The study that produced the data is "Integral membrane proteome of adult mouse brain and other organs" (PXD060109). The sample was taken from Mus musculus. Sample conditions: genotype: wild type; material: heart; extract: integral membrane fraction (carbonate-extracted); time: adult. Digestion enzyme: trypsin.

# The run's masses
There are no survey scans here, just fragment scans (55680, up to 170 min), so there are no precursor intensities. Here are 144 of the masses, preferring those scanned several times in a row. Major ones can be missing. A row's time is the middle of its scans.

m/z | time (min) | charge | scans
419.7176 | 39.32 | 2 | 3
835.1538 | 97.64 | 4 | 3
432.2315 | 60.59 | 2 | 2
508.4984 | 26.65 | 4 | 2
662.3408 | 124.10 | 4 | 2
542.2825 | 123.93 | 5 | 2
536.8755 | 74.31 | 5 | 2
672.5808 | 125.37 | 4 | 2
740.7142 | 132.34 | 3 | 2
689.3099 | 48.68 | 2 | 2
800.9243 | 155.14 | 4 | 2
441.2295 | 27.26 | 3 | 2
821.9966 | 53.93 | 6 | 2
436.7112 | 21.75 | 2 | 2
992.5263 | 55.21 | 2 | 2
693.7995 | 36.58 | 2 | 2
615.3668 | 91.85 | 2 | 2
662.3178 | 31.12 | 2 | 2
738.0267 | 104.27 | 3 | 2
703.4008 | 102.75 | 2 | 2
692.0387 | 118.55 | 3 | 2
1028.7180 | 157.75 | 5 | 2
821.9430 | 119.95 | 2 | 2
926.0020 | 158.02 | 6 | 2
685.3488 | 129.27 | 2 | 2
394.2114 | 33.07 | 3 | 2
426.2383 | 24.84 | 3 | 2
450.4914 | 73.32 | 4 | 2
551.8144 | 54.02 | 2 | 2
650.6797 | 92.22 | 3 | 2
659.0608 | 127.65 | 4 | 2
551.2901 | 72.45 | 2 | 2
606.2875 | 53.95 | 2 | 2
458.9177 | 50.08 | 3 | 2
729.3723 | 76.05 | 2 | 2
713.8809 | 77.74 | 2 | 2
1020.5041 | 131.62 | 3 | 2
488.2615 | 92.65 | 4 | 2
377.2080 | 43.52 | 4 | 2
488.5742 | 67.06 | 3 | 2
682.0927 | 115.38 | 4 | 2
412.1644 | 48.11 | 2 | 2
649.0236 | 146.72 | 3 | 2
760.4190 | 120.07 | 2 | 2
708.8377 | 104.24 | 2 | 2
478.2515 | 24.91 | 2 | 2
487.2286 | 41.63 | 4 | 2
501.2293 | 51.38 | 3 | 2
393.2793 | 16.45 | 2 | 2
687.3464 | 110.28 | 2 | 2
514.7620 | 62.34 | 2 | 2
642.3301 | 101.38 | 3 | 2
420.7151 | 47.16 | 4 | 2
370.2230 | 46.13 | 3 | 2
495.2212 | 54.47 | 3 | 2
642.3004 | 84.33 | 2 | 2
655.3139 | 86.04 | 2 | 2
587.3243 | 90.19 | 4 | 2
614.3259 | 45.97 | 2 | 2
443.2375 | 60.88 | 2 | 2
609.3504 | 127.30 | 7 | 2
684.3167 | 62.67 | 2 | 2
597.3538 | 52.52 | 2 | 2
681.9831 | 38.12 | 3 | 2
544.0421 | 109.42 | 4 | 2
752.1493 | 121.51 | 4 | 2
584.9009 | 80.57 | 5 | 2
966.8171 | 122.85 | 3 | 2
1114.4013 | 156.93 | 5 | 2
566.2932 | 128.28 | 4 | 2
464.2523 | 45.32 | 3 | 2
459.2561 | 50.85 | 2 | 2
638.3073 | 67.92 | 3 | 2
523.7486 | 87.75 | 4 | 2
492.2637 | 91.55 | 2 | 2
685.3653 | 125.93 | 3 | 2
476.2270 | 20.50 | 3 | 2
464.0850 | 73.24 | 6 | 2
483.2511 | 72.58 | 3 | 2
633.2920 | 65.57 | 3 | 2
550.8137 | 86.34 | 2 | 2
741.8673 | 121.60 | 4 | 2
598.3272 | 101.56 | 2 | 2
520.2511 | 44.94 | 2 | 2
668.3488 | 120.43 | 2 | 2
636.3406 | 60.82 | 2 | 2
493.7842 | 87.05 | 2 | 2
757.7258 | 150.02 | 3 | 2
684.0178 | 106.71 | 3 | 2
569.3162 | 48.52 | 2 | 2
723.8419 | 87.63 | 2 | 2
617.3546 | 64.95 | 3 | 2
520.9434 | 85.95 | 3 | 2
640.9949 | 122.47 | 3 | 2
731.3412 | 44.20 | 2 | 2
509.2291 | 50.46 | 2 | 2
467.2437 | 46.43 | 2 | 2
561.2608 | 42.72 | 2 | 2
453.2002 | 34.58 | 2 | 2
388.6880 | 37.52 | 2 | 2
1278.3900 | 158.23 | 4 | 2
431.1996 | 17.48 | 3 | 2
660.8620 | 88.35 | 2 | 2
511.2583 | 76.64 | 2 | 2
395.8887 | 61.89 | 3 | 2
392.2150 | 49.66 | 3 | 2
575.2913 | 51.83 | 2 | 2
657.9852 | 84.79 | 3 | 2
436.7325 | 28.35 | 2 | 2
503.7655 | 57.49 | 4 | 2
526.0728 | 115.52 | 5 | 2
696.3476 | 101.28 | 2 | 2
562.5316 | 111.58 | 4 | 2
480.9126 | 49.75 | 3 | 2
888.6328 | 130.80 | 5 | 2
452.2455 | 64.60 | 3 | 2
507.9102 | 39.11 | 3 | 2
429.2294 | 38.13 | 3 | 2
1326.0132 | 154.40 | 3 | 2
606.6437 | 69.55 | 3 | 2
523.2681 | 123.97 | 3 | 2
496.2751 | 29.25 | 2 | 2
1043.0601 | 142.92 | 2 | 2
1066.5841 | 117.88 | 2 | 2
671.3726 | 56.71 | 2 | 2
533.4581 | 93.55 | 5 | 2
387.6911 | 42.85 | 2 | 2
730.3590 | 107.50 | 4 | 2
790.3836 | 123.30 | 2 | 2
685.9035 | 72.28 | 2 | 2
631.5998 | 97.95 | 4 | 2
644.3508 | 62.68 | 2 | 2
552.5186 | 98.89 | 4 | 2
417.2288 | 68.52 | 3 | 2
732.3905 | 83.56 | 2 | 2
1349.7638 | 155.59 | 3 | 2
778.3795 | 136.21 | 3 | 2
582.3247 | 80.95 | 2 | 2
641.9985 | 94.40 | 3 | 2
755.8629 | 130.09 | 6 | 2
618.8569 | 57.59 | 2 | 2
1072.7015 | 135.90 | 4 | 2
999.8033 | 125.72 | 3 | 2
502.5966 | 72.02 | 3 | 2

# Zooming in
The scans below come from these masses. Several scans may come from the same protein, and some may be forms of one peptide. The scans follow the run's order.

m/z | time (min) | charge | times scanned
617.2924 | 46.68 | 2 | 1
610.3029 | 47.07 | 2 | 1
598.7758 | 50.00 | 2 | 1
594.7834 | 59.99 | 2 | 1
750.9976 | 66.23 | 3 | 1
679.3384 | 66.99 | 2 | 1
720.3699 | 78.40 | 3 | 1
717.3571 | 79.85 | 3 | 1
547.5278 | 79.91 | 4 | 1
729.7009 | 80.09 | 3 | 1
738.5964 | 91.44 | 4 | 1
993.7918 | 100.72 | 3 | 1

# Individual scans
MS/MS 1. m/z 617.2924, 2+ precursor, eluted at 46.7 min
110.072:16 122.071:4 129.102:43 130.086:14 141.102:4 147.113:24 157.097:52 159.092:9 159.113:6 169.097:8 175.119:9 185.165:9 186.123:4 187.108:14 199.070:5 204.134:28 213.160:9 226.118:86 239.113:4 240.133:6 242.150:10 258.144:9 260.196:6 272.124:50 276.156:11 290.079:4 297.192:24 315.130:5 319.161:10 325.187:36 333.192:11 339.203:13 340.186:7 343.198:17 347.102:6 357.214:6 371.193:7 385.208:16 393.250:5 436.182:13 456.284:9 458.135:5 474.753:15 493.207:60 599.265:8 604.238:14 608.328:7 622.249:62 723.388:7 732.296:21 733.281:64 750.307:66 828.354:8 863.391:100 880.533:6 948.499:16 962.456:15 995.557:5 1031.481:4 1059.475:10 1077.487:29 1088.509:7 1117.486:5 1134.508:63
Peak annotations: 147.113 (y1+); 276.156 (y2+); 436.182 (y3+); 493.207 (y4+); 622.249 (y5+); 750.307 (y6+); 863.391 (y7+); 962.456 (y8+); 1077.487 (y9+); 1134.508 (y10+); 157.097 (b2+); 272.124 (b3+); 371.193 (b4+); 130.086 (y1-NH3+); 258.144 (y2-H2O+); 604.238 (y5-H2O+); 732.296 (y6-H2O+); 733.281 (y6-NH3+); 1059.475 (y9-H2O+); 1117.486 (y10-NH3+); 129.102 (a2+); 343.198 (a4+); 185.165 (int VL-CO); 213.160 (int VL); 242.150 (int LQ); 290.079 (int C(cam)E); 315.130 (int QEG); 347.102 (int EGC(cam)); 385.208 (int GS(fo)VL)
Top hit: VGS(fo)VLQEGC(cam)EK [90%]
Source protein: Succinate dehydrogenase [ubiquinone] flavoprotein subunit, mitochondrial (Sdha, Q8K2B3)

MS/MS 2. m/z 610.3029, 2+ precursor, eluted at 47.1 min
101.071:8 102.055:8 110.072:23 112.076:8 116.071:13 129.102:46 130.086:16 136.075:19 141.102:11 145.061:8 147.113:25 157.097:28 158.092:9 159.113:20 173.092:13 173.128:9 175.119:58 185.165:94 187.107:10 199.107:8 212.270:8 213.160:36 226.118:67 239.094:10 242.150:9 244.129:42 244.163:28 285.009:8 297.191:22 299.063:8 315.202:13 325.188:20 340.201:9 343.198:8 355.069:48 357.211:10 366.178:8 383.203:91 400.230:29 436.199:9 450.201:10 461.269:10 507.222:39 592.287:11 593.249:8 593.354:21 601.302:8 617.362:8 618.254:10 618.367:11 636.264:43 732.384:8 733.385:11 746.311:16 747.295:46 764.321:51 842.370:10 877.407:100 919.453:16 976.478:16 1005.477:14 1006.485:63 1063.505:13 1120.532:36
Compared with scan 1, this peptide measures about 13.98 Da lighter. Shared peaks include scan 1's b2+ and y1+. Moved by the same mass: that scan's y9+ to 1063.505, y10+ to 1120.532.
Peak annotations: 147.113 (y1+); 450.201 (y3+); 507.222 (y4+); 636.264 (y5+); 764.321 (y6+); 877.407 (y7+); 976.478 (y8+); 1063.505 (y9+); 1120.532 (y10+); 157.097 (b2+); 244.129 (b3+); 343.198 (b4+); 130.086 (y1-NH3+); 618.254 (y5-H2O+); 746.311 (y6-H2O+); 747.295 (y6-NH3+); 226.118 (b3-H2O+); 325.188 (b4-H2O+); 129.102 (a2+); 315.202 (a4+); 601.302 (p-H2O++); 145.061 (int GS); 159.113 (int SV-CO); 185.165 (int VL-CO); 187.107 (int SV); 213.160 (int VL); 242.150 (int LQ); 357.211 (int GSVL); 101.071 (immonium Q); 102.055 (immonium E)
Top hit: VGSVLQEGC(pam)EK [70%] / something else [30%]
Source protein: Succinate dehydrogenase [ubiquinone] flavoprotein subunit, mitochondrial (Sdha, Q8K2B3), if the peptide is right

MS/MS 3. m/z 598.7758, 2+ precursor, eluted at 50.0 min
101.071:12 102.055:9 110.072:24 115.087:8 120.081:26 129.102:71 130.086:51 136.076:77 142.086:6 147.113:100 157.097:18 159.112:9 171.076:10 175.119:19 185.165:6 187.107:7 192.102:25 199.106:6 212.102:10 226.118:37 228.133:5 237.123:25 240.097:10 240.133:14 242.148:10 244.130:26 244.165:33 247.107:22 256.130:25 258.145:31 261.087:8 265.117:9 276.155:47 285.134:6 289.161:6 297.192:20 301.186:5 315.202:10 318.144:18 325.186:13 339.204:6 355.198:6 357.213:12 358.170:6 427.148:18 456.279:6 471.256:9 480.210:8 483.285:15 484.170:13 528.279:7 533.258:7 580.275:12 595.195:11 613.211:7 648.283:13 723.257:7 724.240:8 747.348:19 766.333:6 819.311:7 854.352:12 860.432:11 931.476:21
Against scan 1, the neutral mass is about 37.03 Da lighter. Shared peaks include scan 1's b2+, y1+ and y2+.
Peak annotations: 147.113 (y1+); 276.155 (y2+); 427.148 (y3+); 484.170 (y4+); 613.211 (y5+); 854.352 (y7+); 157.097 (b2+); 244.130 (b3+); 456.279 (b5+); 130.086 (y1-NH3+); 258.145 (y2-H2O+); 595.195 (y5-H2O+); 723.257 (y6-H2O+); 724.240 (y6-NH3+); 226.118 (b3-H2O+); 325.186 (b4-H2O+); 129.102 (a2+); 159.112 (int SV-CO); 187.107 (int SV); 242.148 (int LQ); 357.213 (int GSVL); 101.071 (immonium Q); 102.055 (immonium E)
Top hit: VGSVLQEGC(triox)EK [90%]
Source protein: Succinate dehydrogenase [ubiquinone] flavoprotein subunit, mitochondrial (Sdha, Q8K2B3)

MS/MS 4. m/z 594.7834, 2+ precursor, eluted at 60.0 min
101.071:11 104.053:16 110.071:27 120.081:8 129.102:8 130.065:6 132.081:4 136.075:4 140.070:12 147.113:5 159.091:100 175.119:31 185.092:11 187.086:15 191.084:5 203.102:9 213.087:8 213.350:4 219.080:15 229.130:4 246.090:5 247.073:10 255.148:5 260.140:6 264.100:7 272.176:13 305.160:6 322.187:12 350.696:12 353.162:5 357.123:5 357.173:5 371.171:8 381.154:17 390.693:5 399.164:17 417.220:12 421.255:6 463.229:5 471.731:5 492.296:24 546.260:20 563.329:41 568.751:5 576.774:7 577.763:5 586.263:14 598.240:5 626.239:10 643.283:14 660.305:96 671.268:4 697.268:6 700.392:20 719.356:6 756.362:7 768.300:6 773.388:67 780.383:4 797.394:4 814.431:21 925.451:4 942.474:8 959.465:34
Peak annotations: 175.119 (y1+); 322.187 (y2+); 421.255 (y3+); 492.296 (y4+); 563.329 (y5+); 700.392 (y6+); 350.696 (y6++); 814.431 (y7+); 942.474 (y8+); 247.073 (b2+); 626.239 (b5+); 697.268 (b6+); 768.300 (b7+); 305.160 (y2-NH3+); 797.394 (y7-NH3+); 925.451 (y8-NH3+); 463.229 (y8-NH3++); 357.123 (b3-H2O+); 219.080 (a2+); 598.240 (a5+); 586.263 (p-NH3++); 101.071 (immonium Q); 104.053 (immonium M); 110.071 (immonium H); 120.081 (immonium F)
Top hit: S(fo)MQNHAAVFR [45%] / (fo)-SMQNHAAVFR [45%]
The peaks do not settle the modification site.
Source protein: Succinate dehydrogenase [ubiquinone] flavoprotein subunit, mitochondrial (Sdha, Q8K2B3)

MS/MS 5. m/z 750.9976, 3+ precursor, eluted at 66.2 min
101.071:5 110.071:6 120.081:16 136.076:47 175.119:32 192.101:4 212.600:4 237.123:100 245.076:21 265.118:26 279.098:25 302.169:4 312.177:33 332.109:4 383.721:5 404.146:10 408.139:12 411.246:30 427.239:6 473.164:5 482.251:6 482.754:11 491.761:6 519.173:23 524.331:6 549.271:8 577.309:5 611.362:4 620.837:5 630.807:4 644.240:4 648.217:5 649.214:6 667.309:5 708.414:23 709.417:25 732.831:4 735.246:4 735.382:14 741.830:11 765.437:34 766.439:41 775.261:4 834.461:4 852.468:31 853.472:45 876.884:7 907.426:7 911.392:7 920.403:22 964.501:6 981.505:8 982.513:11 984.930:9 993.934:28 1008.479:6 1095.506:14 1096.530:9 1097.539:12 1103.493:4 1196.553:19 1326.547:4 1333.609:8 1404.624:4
Peak annotations: 175.119 (y1+); 577.309 (y5+); 735.382 (y7+); 907.426 (y9+); 1008.479 (y10+); 1095.506 (y11+); 1196.553 (y12+); 1333.609 (y13+); 667.309 (y13++); 876.884 (y17++); 920.403 (y18++); 993.934 (y19++); 265.118 (b2+); 911.392 (y18-H2O++); 984.930 (y19-H2O++); 1326.547 (b12-H2O+); 237.123 (a2+); 110.071 (immonium H); 120.081 (immonium F); 136.076 (immonium Y)
Top hit: TYFSC(cam)TSAHTSTGDGTAMVTR [99%]
Source protein: Succinate dehydrogenase [ubiquinone] flavoprotein subunit, mitochondrial (Sdha, Q8K2B3)

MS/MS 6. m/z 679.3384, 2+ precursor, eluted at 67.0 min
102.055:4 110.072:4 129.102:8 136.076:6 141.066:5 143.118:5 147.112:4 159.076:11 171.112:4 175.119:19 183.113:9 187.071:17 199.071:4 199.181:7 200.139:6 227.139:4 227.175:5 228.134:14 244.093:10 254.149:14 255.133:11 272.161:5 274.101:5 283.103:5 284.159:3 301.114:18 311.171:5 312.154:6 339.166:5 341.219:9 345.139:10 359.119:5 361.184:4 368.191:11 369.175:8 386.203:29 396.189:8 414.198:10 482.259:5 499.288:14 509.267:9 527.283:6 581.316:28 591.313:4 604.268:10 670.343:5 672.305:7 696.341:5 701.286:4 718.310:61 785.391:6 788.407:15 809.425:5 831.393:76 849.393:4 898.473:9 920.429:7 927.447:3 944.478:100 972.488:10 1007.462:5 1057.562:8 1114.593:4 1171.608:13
Peak annotations: 175.119 (y1+); 361.184 (y3+); 604.268 (y5+); 718.310 (y6+); 831.393 (y7+); 944.478 (y8+); 1057.562 (y9+); 1114.593 (y10+); 1171.608 (y11+); 187.071 (b2+); 244.093 (b3+); 301.114 (b4+); 414.198 (b5+); 527.283 (b6+); 701.286 (y6-NH3+); 927.447 (y8-NH3+); 283.103 (b4-H2O+); 396.189 (b5-H2O+); 509.267 (b6-H2O+); 159.076 (a2+); 386.203 (a5+); 499.288 (a6+); 143.118 (int GI-CO); 171.112 (int GI); 199.181 (int IL-CO); 200.139 (int IN-CO); 227.175 (int IL); 228.134 (int IN); 341.219 (int LIN); 102.055 (immonium E)
Top hit: GEGGILINS(fo)QGER [85%] / something else [15%]
Source protein: Succinate dehydrogenase [ubiquinone] flavoprotein subunit, mitochondrial (Sdha, Q8K2B3)

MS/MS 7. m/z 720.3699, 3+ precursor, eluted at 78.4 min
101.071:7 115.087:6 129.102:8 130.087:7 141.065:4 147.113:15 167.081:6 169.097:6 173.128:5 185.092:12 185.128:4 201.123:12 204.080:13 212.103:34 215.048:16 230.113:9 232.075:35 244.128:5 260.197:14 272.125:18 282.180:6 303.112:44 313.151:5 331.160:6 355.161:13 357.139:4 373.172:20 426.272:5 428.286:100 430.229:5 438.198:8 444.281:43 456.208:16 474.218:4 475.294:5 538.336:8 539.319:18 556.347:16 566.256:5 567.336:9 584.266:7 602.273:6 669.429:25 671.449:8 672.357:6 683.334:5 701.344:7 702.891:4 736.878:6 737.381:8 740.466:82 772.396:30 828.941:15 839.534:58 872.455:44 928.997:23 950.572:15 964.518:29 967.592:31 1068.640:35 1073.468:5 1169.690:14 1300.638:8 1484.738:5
Peak annotations: 147.113 (y1+); 260.197 (y2+); 444.281 (y4+); 671.449 (y6+); 672.357 (y12++); 736.878 (y13++); 772.396 (y14++); 828.941 (y15++); 872.455 (y16++); 928.997 (y17++); 964.518 (y18++); 232.075 (b2+); 303.112 (b3+); 129.102 (y1-H2O+); 130.087 (y1-NH3+); 426.272 (y4-H2O+); 204.080 (a2+); 737.381 (y13++ isotope)
Top hit: AC(cam)ALSIAESC(cam)RPGDKVPSIK [99%]
Source protein: Succinate dehydrogenase [ubiquinone] flavoprotein subunit, mitochondrial (Sdha, Q8K2B3)
Probably co-isolated: GDVTTQVALQPALK, 2+, precursor 720.91. Ions: 272.125 (b3+); 373.172 (b4+); 428.286 (y4+); 474.218 (b5+); 556.347 (y5+); 602.273 (b6+); 669.429 (y6+); 701.344 (b7+); 740.466 (y7+); 839.534 (y8+); 967.592 (y9+); 1068.640 (y10+); 1169.690 (y11+)

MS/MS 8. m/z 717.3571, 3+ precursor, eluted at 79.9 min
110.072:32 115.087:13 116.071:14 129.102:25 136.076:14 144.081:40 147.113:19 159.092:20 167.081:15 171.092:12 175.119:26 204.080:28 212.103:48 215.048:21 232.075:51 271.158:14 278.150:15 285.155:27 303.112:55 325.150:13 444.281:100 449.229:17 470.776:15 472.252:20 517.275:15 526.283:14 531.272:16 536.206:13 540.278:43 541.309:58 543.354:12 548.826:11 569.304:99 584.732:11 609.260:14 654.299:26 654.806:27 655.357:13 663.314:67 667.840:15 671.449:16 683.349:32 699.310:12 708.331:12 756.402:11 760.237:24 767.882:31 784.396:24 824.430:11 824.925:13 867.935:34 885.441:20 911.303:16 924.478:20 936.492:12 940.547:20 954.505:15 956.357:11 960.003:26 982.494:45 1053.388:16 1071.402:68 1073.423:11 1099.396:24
Relative to scan 7, the neutral mass is about 9.04 Da lighter. Shared peaks include scan 7's b2+, b3+, y1+, y4+ and y6+. Moved by the same mass, divided by the ion's charge: that scan's y12++ to 667.840, y14++ to 767.882, y15++ to 824.430, y16++ to 867.935, y17++ to 924.478.
Peak annotations: 147.113 (y1+); 444.281 (y4+); 543.354 (y5+); 671.449 (y6+); 940.547 (y9+); 470.776 (y9++); 548.826 (y10++); 667.840 (y12++); 767.882 (y14++); 824.430 (y15++); 867.935 (y16++); 924.478 (y17++); 960.003 (y18++); 232.075 (b2+); 303.112 (b3+); 129.102 (y1-H2O+); 204.080 (a2+); 824.925 (y15++ isotope)
Top hit: AC(cam)ALSIAESC(triox)RPGDKVPSIK [85%] / something else [15%]
Source protein: Succinate dehydrogenase [ubiquinone] flavoprotein subunit, mitochondrial (Sdha, Q8K2B3)

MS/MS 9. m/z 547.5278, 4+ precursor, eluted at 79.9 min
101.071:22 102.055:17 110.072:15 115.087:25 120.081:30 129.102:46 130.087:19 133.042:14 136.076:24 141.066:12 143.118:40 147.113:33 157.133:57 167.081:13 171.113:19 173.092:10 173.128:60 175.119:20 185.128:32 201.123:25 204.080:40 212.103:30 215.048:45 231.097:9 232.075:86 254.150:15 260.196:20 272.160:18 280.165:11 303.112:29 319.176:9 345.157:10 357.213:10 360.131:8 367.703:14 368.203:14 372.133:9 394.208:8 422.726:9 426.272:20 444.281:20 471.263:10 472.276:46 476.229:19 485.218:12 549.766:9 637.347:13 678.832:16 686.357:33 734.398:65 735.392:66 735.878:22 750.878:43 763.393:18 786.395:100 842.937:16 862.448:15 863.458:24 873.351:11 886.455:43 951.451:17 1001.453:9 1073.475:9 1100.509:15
Peak annotations: 147.113 (y1+); 260.196 (y2+); 444.281 (y4+); 686.357 (y12++); 750.878 (y13++); 786.395 (y14++); 842.937 (y15++); 886.455 (y16++); 232.075 (b2+); 303.112 (b3+); 129.102 (y1-H2O+); 130.087 (y1-NH3+); 426.272 (y4-H2O+); 485.218 (b5-H2O+); 204.080 (a2+); 254.150 (int ALS-H2O); 272.160 (int ALS); 345.157 (int C(cam)AL); 102.055 (immonium E); 133.042 (immonium C(cam))
Top hit: AC(cam)ALSIAES(fo)C(cam)RPGDKVPSIK [40%] / AC(cam)ALSIAESC(cam)RPGDKVPS(fo)IK [35%] / AC(cam)ALSIAESC(cam)RPGDK(fo)VPSIK [5%] / something else [20%]
The peaks do not settle the modification site.
Source protein: Succinate dehydrogenase [ubiquinone] flavoprotein subunit, mitochondrial (Sdha, Q8K2B3)

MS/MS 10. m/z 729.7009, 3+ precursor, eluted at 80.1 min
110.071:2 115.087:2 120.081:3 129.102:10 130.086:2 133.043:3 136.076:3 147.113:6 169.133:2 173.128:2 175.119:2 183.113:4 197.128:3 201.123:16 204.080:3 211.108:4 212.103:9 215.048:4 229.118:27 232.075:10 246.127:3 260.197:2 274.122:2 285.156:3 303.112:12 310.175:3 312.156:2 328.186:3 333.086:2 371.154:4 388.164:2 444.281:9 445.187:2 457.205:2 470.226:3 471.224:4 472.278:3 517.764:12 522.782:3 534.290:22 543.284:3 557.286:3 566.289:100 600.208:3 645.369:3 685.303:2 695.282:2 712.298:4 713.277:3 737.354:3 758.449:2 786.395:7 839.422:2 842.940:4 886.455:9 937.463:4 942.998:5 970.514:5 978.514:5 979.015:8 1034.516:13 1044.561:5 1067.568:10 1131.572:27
Peak annotations: 147.113 (y1+); 260.197 (y2+); 444.281 (y4+); 786.395 (y14++); 842.940 (y15++); 886.455 (y16++); 942.998 (y17++); 978.514 (y18++); 232.075 (b2+); 303.112 (b3+); 129.102 (y1-H2O+); 130.086 (y1-NH3+); 204.080 (a2+); 133.043 (immonium C(cam)); 979.015 (y18++ isotope)
Top hit: AC(cam)ALSIAES(fo)C(cam)RPGDKVPSIK [25%] / AC(cam)ALSIAESC(cam)RPGDKVPS(fo)IK [5%] / something else [70%]
The peaks do not settle the modification site.
Source protein: Succinate dehydrogenase [ubiquinone] flavoprotein subunit, mitochondrial (Sdha, Q8K2B3), if the peptide is right

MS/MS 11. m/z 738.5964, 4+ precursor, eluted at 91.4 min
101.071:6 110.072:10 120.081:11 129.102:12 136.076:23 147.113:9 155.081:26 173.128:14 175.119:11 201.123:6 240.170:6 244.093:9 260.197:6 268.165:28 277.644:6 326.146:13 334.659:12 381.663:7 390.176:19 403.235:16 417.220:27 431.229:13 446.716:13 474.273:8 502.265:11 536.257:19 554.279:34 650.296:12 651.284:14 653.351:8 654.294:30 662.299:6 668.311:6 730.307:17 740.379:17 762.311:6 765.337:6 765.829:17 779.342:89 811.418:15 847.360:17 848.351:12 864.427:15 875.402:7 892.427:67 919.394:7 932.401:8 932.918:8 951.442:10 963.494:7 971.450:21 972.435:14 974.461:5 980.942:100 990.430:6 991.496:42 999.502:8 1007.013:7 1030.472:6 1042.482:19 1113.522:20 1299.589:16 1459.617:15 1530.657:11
Peak annotations: 175.119 (y1+); 417.220 (y4+); 554.279 (y5+); 277.644 (y5++); 653.351 (y6+); 740.379 (y7+); 811.418 (y8+); 971.450 (y9+); 1042.482 (y10+); 1113.522 (y11+); 1299.589 (y13+); 650.296 (y13++); 1459.617 (y14+); 730.307 (y14++); 1530.657 (y15+); 765.829 (y15++); 847.360 (y16++); 980.942 (y19++); 654.294 (y19+++); 1030.472 (y20++); 536.257 (b5+); 651.284 (b6+); 326.146 (b6++); 779.342 (b7+); 390.176 (b7++); 892.427 (b8+); 446.716 (b8++); 991.496 (b9+); 972.435 (y19-NH3++); 762.311 (b7-NH3+); 381.663 (b7-NH3++); 875.402 (b8-NH3+); 974.461 (b9-NH3+); 864.427 (a8+); 963.494 (a9+); 155.081 (int PG); 244.093 (int QD); 268.165 (int PGL); 431.229 (int PGLY); 502.265 (int PGLYA); 662.299 (int PGLYAC(cam)); 101.071 (immonium Q); 110.072 (immonium H); 136.076 (immonium Y)
Top hit: HVNGQDQIVPGLYAC(cam)GEAAC(cam)ASVHGANR [99%]
Source protein: Succinate dehydrogenase [ubiquinone] flavoprotein subunit, mitochondrial (Sdha, Q8K2B3)

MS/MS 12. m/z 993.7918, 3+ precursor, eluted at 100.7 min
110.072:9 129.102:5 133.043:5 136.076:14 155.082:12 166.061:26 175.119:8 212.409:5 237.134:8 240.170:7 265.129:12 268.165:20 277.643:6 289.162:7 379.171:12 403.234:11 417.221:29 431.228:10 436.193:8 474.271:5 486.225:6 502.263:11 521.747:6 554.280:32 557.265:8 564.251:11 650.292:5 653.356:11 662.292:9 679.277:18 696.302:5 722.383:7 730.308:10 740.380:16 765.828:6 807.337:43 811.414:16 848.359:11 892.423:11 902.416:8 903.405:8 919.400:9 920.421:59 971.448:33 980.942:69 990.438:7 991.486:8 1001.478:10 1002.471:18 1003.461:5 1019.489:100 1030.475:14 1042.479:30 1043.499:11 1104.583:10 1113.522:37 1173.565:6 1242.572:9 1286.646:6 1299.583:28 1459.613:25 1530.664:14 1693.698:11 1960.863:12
Compared with scan 11, the neutral mass is about 28.00 Da heavier. Recurring here: scan 11's y13+, y13++, y14+, y14++, y15+, y15++, y19++ and y20++. Moved by the same mass: that scan's b5+ to 564.251, b6+ to 679.277, b7+ to 807.337, b8+ to 920.421, b9+ to 1019.489.
Peak annotations: 175.119 (y1+); 289.162 (y2+); 417.221 (y4+); 554.280 (y5+); 277.643 (y5++); 740.380 (y7+); 811.414 (y8+); 971.448 (y9+); 486.225 (y9++); 1042.479 (y10+); 521.747 (y10++); 1113.522 (y11+); 557.265 (y11++); 1242.572 (y12+); 1299.583 (y13+); 650.292 (y13++); 1459.613 (y14+); 730.308 (y14++); 1530.664 (y15+); 765.828 (y15++); 1693.698 (y16+); 1960.863 (y19+); 980.942 (y19++); 1030.475 (y20++); 166.061 (b1+); 265.129 (b2+); 379.171 (b3+); 436.193 (b4+); 564.251 (b5+); 679.277 (b6+); 807.337 (b7+); 920.421 (b8+); 1019.489 (b9+); 1173.565 (b11+); 1286.646 (b12+); 902.416 (b8-H2O+); 903.405 (b8-NH3+); 1001.478 (b9-H2O+); 1002.471 (b9-NH3+); 237.134 (a2+); 892.423 (a8+); 155.082 (int PG); 268.165 (int PGL); 431.228 (int PGLY); 502.263 (int PGLYA); 662.292 (int PGLYAC(cam)); 110.072 (immonium H); 133.043 (immonium C(cam)); 136.076 (immonium Y)
Top hit: (fo)-HVNGQDQIVPGLYAC(cam)GEAAC(cam)ASVHGANR [90%]
Source protein: Succinate dehydrogenase [ubiquinone] flavoprotein subunit, mitochondrial (Sdha, Q8K2B3)

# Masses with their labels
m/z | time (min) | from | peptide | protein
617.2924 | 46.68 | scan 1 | VGS(fo)VLQEGC(cam)EK | Sdha
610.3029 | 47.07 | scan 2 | VGSVLQEGC(pam)EK (uncertain) | Sdha, if the peptide is right
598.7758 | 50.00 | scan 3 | VGSVLQEGC(triox)EK | Sdha
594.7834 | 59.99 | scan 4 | S(fo)MQNHAAVFR (site uncertain) | Sdha
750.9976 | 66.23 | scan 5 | TYFSC(cam)TSAHTSTGDGTAMVTR | Sdha
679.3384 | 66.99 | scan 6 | GEGGILINS(fo)QGER | Sdha
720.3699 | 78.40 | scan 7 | AC(cam)ALSIAESC(cam)RPGDKVPSIK | Sdha
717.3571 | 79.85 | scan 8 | AC(cam)ALSIAESC(triox)RPGDKVPSIK | Sdha
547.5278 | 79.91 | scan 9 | AC(cam)ALSIAES(fo)C(cam)RPGDKVPSIK (site uncertain) | Sdha
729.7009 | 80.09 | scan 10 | AC(cam)ALSIAES(fo)C(cam)RPGDKVPSIK (only a guess) | Sdha, if the peptide is right
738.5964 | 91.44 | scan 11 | HVNGQDQIVPGLYAC(cam)GEAAC(cam)ASVHGANR | Sdha
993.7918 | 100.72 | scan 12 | (fo)-HVNGQDQIVPGLYAC(cam)GEAAC(cam)ASVHGANR | Sdha

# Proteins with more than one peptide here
- Scans 1, 3, 4, 5, 6, 7, 8, 9, 11 and 12: 6 peptides of Succinate dehydrogenase [ubiquinone] flavoprotein subunit, mitochondrial (Sdha, Q8K2B3). These scans cover residues 262-282, 313-325, 424-451, 466-485 and 518-538 of its 664 residues. Scans 2 and 10 may belong here too.